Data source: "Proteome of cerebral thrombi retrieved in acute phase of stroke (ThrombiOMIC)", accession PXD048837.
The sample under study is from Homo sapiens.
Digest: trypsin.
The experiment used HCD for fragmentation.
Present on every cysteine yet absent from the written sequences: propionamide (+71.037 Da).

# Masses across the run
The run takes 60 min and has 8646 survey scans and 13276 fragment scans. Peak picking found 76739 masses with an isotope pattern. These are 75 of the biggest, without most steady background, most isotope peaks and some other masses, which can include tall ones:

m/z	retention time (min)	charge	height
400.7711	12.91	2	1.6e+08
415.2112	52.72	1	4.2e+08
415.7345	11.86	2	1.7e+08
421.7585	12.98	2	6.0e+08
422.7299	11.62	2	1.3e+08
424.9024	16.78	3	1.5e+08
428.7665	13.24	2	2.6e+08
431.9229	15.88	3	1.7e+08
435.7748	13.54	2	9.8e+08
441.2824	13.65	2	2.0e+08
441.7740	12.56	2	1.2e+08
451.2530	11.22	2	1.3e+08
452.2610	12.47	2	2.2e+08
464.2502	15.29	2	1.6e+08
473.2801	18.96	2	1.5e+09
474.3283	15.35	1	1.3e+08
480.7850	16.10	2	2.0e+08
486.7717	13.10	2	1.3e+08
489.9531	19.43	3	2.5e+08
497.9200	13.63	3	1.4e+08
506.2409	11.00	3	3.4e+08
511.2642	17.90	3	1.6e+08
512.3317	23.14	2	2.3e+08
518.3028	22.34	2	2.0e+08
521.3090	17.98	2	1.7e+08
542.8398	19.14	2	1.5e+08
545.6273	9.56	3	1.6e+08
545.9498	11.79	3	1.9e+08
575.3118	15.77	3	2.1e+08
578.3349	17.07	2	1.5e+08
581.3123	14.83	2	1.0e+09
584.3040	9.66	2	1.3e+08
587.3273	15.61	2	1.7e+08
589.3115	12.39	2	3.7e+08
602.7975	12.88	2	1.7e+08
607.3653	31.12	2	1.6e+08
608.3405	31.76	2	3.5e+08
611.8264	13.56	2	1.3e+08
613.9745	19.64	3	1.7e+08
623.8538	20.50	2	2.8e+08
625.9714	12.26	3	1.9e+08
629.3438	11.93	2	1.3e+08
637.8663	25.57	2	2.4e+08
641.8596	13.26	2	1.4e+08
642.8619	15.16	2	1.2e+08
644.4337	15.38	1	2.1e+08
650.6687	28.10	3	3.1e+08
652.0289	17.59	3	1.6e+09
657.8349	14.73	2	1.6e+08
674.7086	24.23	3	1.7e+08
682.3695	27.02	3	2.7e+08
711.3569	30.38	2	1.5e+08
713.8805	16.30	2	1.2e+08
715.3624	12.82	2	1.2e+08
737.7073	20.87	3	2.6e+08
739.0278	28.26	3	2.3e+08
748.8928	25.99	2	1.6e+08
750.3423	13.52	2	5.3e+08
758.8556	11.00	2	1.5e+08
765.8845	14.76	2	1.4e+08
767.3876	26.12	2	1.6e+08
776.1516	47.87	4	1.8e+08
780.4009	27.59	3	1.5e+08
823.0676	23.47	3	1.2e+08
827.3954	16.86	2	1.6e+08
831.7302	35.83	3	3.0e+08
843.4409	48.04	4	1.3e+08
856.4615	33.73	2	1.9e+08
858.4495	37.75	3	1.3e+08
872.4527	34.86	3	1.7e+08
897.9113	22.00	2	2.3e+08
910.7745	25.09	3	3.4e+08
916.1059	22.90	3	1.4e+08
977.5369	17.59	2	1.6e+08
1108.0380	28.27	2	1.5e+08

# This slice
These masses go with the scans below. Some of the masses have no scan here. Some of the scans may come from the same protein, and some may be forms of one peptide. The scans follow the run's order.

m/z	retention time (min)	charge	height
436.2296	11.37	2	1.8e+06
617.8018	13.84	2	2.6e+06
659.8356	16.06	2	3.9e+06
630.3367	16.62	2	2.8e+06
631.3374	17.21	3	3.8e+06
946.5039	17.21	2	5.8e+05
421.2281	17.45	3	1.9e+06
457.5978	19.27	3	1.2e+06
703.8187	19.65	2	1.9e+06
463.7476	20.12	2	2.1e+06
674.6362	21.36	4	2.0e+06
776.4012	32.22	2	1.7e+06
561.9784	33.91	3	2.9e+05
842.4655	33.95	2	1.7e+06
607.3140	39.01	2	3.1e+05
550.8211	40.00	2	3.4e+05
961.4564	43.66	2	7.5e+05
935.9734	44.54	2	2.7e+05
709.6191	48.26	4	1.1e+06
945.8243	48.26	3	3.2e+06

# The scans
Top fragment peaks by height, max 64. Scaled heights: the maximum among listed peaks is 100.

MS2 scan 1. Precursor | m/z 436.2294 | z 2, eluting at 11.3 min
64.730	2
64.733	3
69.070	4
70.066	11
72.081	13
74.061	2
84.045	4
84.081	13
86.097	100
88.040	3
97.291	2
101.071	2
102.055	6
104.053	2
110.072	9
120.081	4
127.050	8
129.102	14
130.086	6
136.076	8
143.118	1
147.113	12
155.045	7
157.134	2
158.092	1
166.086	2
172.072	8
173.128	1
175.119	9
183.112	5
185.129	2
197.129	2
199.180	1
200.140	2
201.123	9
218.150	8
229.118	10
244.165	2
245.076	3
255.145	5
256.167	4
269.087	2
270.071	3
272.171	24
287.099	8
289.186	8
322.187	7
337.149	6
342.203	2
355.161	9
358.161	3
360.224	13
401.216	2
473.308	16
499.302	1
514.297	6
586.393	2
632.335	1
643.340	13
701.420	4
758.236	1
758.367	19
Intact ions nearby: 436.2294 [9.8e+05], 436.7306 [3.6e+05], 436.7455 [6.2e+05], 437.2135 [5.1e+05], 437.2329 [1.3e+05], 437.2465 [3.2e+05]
Proposed peptide: IDELEPR
Conf.: high
Protein: Neutral alpha-glucosidase AB (GANAB, Q14697)
Fragment matches: y1 +R = 175.119; y2 +P = 272.171; y3 +E = 401.216; y4 +L = 514.297; y5 +E = 643.340; y6 +D = 758.367; b2 +ID = 229.118; b3 +E = 358.161; y1-NH3 = 158.092; y2-NH3 = 255.145; a2 = 201.123; int(DE) = 245.076; P immonium = 70.066; E-H2O immonium = 84.045; L/I immonium = 86.097; D immonium = 88.040; E immonium = 102.055
Apparently also in the isolation window: GNDIIAAAK, 2+, precursor 436.75. Ions: y1 = 147.113; b2 = 172.072; y2 = 218.150; b3 = 287.099; y3 = 289.186; y4 = 360.224; y5 = 473.308; y6 = 586.393; y7 = 701.420

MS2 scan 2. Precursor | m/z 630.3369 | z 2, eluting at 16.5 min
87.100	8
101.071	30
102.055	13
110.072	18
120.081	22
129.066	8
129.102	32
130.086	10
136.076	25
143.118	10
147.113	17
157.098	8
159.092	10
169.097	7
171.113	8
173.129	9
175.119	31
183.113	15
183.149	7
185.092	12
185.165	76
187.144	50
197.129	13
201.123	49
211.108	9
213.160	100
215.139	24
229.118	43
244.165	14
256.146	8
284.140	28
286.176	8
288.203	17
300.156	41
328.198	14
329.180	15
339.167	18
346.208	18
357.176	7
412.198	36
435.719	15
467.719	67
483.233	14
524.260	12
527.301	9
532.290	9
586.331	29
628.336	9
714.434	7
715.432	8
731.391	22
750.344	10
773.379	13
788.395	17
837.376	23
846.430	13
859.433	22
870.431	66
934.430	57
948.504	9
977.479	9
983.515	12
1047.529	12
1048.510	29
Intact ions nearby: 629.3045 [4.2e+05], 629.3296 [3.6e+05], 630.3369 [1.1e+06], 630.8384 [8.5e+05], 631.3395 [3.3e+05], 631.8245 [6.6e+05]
Proposed peptide: no confident match

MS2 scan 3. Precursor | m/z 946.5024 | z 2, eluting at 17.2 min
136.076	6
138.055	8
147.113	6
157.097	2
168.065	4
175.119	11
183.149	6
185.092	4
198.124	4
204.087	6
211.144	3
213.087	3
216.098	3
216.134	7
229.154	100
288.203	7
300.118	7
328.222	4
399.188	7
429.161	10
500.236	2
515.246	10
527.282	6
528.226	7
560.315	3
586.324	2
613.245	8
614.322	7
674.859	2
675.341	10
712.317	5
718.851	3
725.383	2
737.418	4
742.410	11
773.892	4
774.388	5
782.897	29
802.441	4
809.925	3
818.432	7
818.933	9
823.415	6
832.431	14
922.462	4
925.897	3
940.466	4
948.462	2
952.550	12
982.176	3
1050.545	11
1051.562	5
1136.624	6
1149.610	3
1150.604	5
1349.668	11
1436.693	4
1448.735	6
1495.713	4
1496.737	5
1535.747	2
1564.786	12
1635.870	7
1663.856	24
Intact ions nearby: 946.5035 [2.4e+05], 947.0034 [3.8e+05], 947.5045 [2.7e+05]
Proposed peptide: KSPSDVKPLPSPDTDVPL
Conf.: high
Protein: Glycophorin-A (GYPA, P02724)
Fragment matches: y2 +PL = 229.154; y3 +V = 328.222; y9 = 940.466; y11 +PL = 1150.604; b2 +KS = 216.134; b5 +PSD = 515.246; b7 +VK = 742.410; b9 +PL = 952.550; b11 +PS = 1136.624; b13++ +PD = 674.859; b14++ +T = 725.383; b15 +D = 1564.786; b15++ = 782.897; b16 +V = 1663.856; b16++ = 832.431; y2-H2O = 211.144; b2-H2O = 198.124; b15-H2O++ = 773.892; b15-NH3++ = 774.388; a16 = 1635.870; int(SP-CO) = 157.097; int(SP) = 185.092; int(PD) = 213.087; int(PSD) = 300.118; int(PSDV) = 399.188; int(PDTD) = 429.161; int(PSDVK) = 527.282; int(PSPDTD) = 613.245

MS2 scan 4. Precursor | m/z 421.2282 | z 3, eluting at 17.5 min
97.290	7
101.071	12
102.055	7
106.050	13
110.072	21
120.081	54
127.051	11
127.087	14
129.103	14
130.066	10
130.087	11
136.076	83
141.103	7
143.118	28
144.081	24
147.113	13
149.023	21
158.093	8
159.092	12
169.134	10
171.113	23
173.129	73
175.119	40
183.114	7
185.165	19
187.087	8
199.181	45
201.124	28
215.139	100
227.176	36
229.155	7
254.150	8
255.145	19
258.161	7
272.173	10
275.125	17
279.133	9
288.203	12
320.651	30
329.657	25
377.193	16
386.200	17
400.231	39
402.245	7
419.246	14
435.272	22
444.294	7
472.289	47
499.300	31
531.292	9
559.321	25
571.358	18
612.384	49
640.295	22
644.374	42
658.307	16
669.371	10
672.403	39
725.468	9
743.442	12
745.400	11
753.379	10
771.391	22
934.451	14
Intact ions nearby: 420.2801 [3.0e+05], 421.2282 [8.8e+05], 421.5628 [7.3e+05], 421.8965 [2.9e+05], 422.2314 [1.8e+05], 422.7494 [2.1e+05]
Proposed peptide: HHGPQTLYLPV
Conf.: high
Protein: Neutral alpha-glucosidase AB (GANAB, Q14697)
Fragment matches: y2 +PV = 215.139; b2 +HH = 275.125; b5++ +GPQ = 279.133; b6 +T = 658.307; b6++ = 329.657; b7 +L = 771.391; b7++ = 386.200; b8 +Y = 934.451; b6-H2O = 640.295; b6-H2O++ = 320.651; b7-H2O = 753.379; b7-H2O++ = 377.193; Q immonium = 101.071; H immonium = 110.072; Y immonium = 136.076

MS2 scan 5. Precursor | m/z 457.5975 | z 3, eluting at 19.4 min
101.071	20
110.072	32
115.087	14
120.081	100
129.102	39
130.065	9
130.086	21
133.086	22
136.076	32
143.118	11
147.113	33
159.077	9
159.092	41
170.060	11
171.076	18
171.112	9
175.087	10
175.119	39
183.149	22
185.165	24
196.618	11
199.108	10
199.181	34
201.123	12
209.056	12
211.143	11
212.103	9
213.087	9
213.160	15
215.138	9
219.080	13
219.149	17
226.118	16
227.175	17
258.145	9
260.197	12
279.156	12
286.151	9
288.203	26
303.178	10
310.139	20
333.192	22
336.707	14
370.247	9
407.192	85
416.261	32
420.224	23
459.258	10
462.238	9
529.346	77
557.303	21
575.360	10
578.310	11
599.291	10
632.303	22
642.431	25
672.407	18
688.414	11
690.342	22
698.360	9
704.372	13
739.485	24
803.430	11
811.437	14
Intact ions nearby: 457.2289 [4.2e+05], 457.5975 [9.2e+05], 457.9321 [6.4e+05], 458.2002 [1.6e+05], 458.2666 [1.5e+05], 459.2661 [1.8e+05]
Proposed peptide: PQPPPDPLLLQR
Conf.: high
Protein: Fermitin family homolog 3 (FERMT3, Q86UX7)
Fragment matches: y1 +R = 175.119; y2 +Q = 303.178; y3 +L = 416.261; y4 +L = 529.346; y5 +L = 642.431; y6 +P = 739.485; y6++ = 370.247; b2 +PQ = 226.118; b4 +PP = 420.224; b6 +PD = 632.303; y2-NH3 = 286.151; int(PPD) = 310.139; int(PPPD) = 407.192; Q immonium = 101.071

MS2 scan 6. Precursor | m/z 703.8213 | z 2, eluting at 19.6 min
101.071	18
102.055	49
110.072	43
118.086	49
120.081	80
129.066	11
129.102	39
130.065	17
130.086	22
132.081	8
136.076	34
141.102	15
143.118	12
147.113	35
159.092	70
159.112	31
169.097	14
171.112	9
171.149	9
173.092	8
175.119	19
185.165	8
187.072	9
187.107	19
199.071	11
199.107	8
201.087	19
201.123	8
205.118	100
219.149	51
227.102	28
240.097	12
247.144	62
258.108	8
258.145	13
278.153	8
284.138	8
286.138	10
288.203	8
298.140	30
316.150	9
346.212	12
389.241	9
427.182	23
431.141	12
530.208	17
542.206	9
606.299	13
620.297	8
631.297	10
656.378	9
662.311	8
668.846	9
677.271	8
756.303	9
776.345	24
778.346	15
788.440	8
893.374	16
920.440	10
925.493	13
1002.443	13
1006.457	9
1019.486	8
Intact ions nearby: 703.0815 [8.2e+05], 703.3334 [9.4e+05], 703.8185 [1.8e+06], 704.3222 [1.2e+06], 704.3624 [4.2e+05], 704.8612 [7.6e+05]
Proposed peptide: VFVGEEDPEAESV
Conf.: high
Protein: Fermitin family homolog 3 (FERMT3, Q86UX7)
Fragment matches: y1 +V = 118.086; y2 +S = 205.118; y6 = 631.297; b2 +VF = 247.144; b3 +V = 346.212; b7 = 776.345; b9 +PE = 1002.443; y2-H2O = 187.107; y3-H2O = 316.150; a2 = 219.149; int(VGE) = 286.138; int(PEA) = 298.140; int(PEAE) = 427.182; int(GEED) = 431.141; E immonium = 102.055; F immonium = 120.081

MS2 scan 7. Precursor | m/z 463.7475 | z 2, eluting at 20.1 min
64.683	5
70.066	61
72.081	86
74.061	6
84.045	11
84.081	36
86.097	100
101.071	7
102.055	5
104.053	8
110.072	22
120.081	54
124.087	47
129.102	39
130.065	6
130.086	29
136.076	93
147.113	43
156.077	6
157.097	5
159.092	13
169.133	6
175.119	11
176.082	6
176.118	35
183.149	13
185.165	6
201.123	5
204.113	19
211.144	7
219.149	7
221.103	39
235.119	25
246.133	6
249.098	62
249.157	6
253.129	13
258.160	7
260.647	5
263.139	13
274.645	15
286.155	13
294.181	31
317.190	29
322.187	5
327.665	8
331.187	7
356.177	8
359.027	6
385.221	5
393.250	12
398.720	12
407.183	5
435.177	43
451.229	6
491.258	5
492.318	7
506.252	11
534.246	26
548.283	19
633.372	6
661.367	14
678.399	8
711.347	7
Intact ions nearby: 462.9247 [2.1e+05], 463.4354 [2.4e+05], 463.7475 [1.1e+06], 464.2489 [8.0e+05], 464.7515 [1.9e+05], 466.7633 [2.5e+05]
Proposed peptide: [-17.0265]-QHWVVFK
Conf.: high
Protein: Fermitin family homolog 3 (FERMT3, Q86UX7)
Fragment matches: y1 +K = 147.113; y2 +F = 294.181; y3 +V = 393.250; y4 +V = 492.318; y5 +W = 678.399; b2 +[-17.0265]-QH = 249.098; b3 +W = 435.177; b4 +V = 534.246; y1-H2O = 129.102; y1-NH3 = 130.086; y5-NH3 = 661.367; y5-NH3++ = 331.187; a1 = 84.045; a2 = 221.103; a3 = 407.183; a4 = 506.252; int(WV-CO) = 258.160; int(WV) = 286.155; int(WVV) = 385.221; V immonium = 72.081; K-NH3 immonium = 84.081; Q immonium = 101.071; H immonium = 110.072; F immonium = 120.081; W immonium = 159.092

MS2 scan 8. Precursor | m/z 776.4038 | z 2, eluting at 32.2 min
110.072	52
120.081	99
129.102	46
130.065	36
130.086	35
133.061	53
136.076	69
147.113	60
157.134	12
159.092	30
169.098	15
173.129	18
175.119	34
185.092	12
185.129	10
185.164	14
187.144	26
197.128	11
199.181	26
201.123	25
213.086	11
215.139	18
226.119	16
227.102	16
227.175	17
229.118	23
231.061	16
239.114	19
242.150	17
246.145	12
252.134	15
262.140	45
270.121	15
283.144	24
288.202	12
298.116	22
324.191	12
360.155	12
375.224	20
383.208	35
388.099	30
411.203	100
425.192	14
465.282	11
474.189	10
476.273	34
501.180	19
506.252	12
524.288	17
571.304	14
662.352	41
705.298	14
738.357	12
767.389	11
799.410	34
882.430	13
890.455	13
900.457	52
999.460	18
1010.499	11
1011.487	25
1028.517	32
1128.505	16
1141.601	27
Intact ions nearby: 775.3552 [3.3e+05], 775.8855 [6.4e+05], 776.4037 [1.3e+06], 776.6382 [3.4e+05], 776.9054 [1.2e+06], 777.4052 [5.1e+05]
Proposed peptide: [-17.0265]-QWLLQTHWTLDK
Conf.: high
Protein: Fermitin family homolog 3 (FERMT3, Q86UX7)
Fragment matches: y1 +K = 147.113; y2 +D = 262.140; y3 +L = 375.224; y4 +T = 476.273; y5 +W = 662.352; y6 +H = 799.410; y7 +T = 900.457; y8 +Q = 1028.517; y9 +L = 1141.601; y9++ = 571.304; b2 +[-17.0265]-QW = 298.116; b3 +L = 411.203; b4 +L = 524.288; b7 +QTH = 890.455; y1-H2O = 129.102; y1-NH3 = 130.086; y8-H2O = 1010.499; y8-NH3 = 1011.487; y8-NH3++ = 506.252; a2 = 270.121; a3 = 383.208; int(TL-CO) = 187.144; int(TL-H2O) = 197.128; int(LL-CO) = 199.181; int(LD-CO) = 201.123; int(TL) = 215.139; int(LL) = 227.175; int(LD) = 229.118; int(TH) = 239.114; int(LQ) = 242.150; int(THW) = 425.192; H immonium = 110.072; W immonium = 159.092

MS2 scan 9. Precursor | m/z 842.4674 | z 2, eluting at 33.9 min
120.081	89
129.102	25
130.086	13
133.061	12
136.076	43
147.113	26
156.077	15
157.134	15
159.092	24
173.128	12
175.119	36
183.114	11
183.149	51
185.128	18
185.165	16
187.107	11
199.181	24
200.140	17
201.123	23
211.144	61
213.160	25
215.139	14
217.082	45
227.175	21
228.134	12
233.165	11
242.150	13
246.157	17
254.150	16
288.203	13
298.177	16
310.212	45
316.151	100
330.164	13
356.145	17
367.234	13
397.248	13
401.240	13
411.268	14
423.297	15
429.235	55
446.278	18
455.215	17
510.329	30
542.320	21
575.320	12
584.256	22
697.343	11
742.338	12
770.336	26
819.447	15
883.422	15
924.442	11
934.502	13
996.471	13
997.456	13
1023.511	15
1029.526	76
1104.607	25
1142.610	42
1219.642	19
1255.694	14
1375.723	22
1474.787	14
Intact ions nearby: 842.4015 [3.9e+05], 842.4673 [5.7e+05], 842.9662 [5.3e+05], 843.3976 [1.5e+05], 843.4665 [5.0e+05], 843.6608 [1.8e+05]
Proposed peptide: TDVLILPEEVEWIK
Conf.: high
Protein: Endoplasmic reticulum aminopeptidase 1 (ERAP1, Q9NZ08)
Fragment matches: y1 +K = 147.113; y3 +WI = 446.278; y4 +E = 575.320; y8 = 1029.526; y9 +L = 1142.610; y10 +I = 1255.694; b2 +TD = 217.082; b3 +V = 316.151; b4 +L = 429.235; b5 +I = 542.320; y1-H2O = 129.102; y1-NH3 = 130.086; a4 = 401.240; int(PEE) = 356.145; int(PEEV) = 455.215; int(PEEVE) = 584.256; int(PEEVEW) = 770.336; W immonium = 159.092

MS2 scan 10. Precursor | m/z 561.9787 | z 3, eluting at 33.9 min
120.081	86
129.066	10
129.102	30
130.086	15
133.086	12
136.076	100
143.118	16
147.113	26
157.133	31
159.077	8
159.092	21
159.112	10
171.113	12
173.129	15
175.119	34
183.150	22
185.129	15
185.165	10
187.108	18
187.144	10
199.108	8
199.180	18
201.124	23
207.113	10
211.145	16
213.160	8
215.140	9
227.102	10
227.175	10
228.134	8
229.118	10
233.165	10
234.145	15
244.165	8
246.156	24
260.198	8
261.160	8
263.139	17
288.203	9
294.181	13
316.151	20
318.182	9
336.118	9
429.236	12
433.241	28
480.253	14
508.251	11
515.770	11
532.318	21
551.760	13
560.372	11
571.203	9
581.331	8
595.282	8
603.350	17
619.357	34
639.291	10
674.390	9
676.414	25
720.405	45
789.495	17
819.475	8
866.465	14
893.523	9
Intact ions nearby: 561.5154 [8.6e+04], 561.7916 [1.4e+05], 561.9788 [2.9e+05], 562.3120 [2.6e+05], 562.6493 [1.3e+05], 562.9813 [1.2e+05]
Same neutral mass as scan 9, at another charge and at about the same time. Shared peaks include that scan's b3, b4 and y1.
Proposed peptide: TDVLILPEEVEWIK
Conf.: fairly high
Protein: Endoplasmic reticulum aminopeptidase 1 (ERAP1, Q9NZ08)
Fragment matches: y1 +K = 147.113; y2 +I = 260.198; y5 +VEW = 674.390; b3 +TDV = 316.151; b4 +L = 429.236; y1-H2O = 129.102; y1-NH3 = 130.086; W immonium = 159.092

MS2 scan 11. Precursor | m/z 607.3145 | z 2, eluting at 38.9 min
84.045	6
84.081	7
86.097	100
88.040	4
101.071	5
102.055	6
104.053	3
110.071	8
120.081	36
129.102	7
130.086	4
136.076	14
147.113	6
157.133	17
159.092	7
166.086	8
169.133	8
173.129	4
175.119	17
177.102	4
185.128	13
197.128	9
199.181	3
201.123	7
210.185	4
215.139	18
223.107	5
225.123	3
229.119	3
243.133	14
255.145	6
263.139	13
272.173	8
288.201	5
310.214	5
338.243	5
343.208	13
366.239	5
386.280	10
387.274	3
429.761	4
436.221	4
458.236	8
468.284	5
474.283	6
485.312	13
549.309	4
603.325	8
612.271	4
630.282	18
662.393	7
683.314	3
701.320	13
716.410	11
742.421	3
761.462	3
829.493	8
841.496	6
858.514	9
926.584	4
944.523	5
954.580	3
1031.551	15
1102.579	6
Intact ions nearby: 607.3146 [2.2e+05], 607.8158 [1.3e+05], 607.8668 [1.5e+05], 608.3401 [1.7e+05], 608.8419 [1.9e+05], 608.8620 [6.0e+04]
Proposed peptide: TAQNGTQQLPR
Conf.: fairly high
Protein: Protogenin (PRTG, Q2VWP7)
Fragment matches: y1 +R = 175.119; y2 +P = 272.173; y6 = 742.421; b7 = 701.320; y2-NH3 = 255.145; b7-H2O = 683.314; Q-NH3 immonium = 84.045; L/I immonium = 86.097; Q immonium = 101.071

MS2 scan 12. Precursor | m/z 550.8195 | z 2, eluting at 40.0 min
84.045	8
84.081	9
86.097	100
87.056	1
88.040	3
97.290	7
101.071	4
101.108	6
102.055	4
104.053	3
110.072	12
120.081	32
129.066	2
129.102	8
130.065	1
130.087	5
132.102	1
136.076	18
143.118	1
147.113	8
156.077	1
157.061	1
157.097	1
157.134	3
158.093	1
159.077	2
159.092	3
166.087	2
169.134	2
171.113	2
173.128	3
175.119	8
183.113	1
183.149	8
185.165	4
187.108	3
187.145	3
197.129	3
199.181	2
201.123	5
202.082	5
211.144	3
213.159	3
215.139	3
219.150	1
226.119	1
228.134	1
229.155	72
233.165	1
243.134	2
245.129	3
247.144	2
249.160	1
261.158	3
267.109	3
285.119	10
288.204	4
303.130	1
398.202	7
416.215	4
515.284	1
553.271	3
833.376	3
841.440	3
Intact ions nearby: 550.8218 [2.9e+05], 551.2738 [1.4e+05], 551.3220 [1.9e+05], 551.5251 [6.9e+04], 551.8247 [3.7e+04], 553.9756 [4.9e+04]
Proposed peptide: NSTIVFPLPI
Conf.: high
Protein: Stomatin (STOM, P27105)
Fragment matches: y1 +I = 132.102; y2 +P = 229.155; b2 +NS = 202.082; b3 +T = 303.130; b4 +I = 416.215; b5 +V = 515.284; y2-H2O = 211.144; b3-H2O = 285.119; b4-H2O = 398.202; a1 = 87.056; int(IV-CO) = 185.165; int(TI-CO) = 187.145; int(TI-H2O) = 197.129; int(IV) = 213.159; int(TI) = 215.139; int(VF-CO) = 219.150; int(FP) = 245.129; int(VF) = 247.144; L/I immonium = 86.097; F immonium = 120.081

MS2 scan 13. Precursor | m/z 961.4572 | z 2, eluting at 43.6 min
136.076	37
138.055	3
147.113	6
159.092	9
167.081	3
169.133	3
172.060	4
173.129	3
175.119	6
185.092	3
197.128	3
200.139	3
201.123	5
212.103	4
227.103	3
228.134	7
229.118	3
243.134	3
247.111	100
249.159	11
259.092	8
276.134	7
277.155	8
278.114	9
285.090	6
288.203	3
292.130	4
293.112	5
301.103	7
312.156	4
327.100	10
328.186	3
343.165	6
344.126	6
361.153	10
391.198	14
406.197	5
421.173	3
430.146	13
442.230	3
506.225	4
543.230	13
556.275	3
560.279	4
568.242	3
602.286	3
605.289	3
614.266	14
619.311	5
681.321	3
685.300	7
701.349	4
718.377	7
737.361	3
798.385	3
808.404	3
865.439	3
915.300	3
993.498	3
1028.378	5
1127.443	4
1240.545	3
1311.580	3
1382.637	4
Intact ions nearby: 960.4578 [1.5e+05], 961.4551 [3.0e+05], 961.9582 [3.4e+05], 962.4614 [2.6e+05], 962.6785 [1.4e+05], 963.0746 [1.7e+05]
Proposed peptide: LYNLDVFQYELYNPM
Conf.: high
Protein: Neutral alpha-glucosidase AB (GANAB, Q14697)
Fragment matches: y2 +PM = 247.111; y3 +N = 361.153; b2 +LY = 277.155; b3 +N = 391.198; b5 +LD = 619.311; b6 +V = 718.377; b7 +F = 865.439; b8 +Q = 993.498; y3-NH3 = 344.126; b5-NH3 = 602.286; b6-NH3 = 701.349; a2 = 249.159; int(NL-CO) = 200.139; int(LD-CO) = 201.123; int(NP) = 212.103; int(NL) = 228.134; int(LD) = 229.118; int(EL) = 243.134; int(FQ) = 276.134; int(YN) = 278.114; int(QY) = 292.130; int(YE) = 293.112; int(LDV) = 328.186; int(YEL) = 406.197; int(QYE) = 421.173; int(NLDV) = 442.230; int(YNLD) = 506.225; int(FQYE) = 568.242; Y immonium = 136.076

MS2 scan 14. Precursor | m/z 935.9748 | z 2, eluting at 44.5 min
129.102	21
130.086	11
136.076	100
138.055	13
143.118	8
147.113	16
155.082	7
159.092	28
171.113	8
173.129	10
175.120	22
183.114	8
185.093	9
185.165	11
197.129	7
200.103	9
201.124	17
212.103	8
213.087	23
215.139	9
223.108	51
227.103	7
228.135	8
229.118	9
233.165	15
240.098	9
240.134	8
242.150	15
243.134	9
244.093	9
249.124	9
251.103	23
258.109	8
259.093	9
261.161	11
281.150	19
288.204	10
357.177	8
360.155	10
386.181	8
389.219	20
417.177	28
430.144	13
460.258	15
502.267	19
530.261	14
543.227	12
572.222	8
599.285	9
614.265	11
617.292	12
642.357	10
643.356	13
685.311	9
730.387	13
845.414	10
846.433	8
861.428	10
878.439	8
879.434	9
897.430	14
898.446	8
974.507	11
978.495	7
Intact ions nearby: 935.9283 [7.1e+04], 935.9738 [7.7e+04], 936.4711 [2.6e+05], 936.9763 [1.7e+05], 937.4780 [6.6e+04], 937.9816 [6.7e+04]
Proposed peptide: FIQAWQSLPDFGISYV
Conf.: medium
Protein: Fermitin family homolog 3 (FERMT3, Q86UX7), if the peptide is right
Fragment matches: y2 +YV = 281.150; y8 = 897.430; b2 +FI = 261.161; b3 +Q = 389.219; b4 +A = 460.258; b7 +WQS = 861.428; b8 +L = 974.507; y8-H2O = 879.434; a2 = 233.165; int(PDF) = 360.155; int(QAW) = 386.181; int(PDFG) = 417.177; int(PDFGI) = 530.261; int(PDFGIS) = 617.292; Y immonium = 136.076; W immonium = 159.092

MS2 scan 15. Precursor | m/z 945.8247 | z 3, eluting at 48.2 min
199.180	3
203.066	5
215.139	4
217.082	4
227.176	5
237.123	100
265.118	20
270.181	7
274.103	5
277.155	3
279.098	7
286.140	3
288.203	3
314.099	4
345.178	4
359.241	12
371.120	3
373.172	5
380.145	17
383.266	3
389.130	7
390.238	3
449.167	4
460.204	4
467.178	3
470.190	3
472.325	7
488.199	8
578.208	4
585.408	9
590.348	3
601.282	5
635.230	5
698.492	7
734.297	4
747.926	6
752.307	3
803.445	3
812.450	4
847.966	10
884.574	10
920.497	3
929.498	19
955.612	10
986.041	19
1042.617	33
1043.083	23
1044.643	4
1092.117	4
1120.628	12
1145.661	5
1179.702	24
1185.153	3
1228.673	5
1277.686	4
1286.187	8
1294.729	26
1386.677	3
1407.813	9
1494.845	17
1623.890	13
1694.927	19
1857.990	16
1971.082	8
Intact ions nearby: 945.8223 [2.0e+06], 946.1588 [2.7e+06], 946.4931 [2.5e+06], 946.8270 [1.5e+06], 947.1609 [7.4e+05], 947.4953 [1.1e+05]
Proposed peptide: TYDSEGVILYAESIDHSAWLLIALR
Conf.: high
Protein: Vitamin K-dependent protein S (PROS1, P07225)
Fragment matches: y2 +LR = 288.203; y3 +A = 359.241; y4 +I = 472.325; y5 +L = 585.408; y6 +L = 698.492; y7 +W = 884.574; y8 +A = 955.612; y10 +HS = 1179.702; y11 +D = 1294.729; y12 +I = 1407.813; y13 +S = 1494.845; y13++ = 747.926; y14 +E = 1623.890; y14++ = 812.450; y15 +A = 1694.927; y15++ = 847.966; y16 +Y = 1857.990; y16++ = 929.498; y17 +L = 1971.082; y17++ = 986.041; y19++ +VI = 1092.117; y20++ +G = 1120.628; y21++ +E = 1185.153; y22++ +S = 1228.673; y23++ +D = 1286.187; b2 +TY = 265.118; b3 +D = 380.145; b4 +S = 467.178; b7 +EGV = 752.307; y14-H2O++ = 803.445; y16-H2O++ = 920.497; b4-H2O = 449.167; b5-H2O = 578.208; b6-H2O = 635.230; b7-H2O = 734.297; a2 = 237.123; int(IL-CO) = 199.180; int(DS) = 203.066; int(SE) = 217.082; int(IL) = 227.176; int(GVI) = 270.181; int(SEG) = 274.103; int(LY) = 277.155; int(YD) = 279.098; int(EGV) = 286.140; int(SEGV) = 373.172; int(GVIL) = 383.266; int(DSEG) = 389.130; int(ILY) = 390.238

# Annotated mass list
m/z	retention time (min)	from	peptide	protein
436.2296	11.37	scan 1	IDELEPR	GANAB
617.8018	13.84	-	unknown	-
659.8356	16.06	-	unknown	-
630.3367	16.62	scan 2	unknown	-
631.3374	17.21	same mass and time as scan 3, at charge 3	KSPSDVKPLPSPDTDVPL	GYPA
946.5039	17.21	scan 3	KSPSDVKPLPSPDTDVPL	GYPA
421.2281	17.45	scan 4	HHGPQTLYLPV	GANAB
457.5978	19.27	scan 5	PQPPPDPLLLQR	FERMT3
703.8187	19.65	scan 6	VFVGEEDPEAESV	FERMT3
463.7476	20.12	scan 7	[-17.0265]-QHWVVFK	FERMT3
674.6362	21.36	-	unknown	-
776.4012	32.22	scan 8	[-17.0265]-QWLLQTHWTLDK	FERMT3
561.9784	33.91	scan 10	TDVLILPEEVEWIK	ERAP1
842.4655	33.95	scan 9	TDVLILPEEVEWIK	ERAP1
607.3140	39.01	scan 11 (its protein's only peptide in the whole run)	TAQNGTQQLPR	PRTG (rests on one peptide)
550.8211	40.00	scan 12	NSTIVFPLPI	STOM
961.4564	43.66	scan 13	LYNLDVFQYELYNPM	GANAB
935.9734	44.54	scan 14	FIQAWQSLPDFGISYV (uncertain)	FERMT3, if the peptide is right
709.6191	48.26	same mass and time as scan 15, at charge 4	TYDSEGVILYAESIDHSAWLLIALR	PROS1
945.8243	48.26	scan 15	TYDSEGVILYAESIDHSAWLLIALR	PROS1

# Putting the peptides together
- Scans 1, 4 and 13: 3 peptides of Neutral alpha-glucosidase AB (GANAB, Q14697). These scans cover residues 103-109, 279-293 and 785-795 of its 944 residues.
- Scans 5, 6, 7 and 8: 4 peptides of Fermitin family homolog 3 (FERMT3, Q86UX7). These scans cover residues 20-32, 71-82, 201-212 and 375-381 of its 667 residues. Scan 14 may belong here too.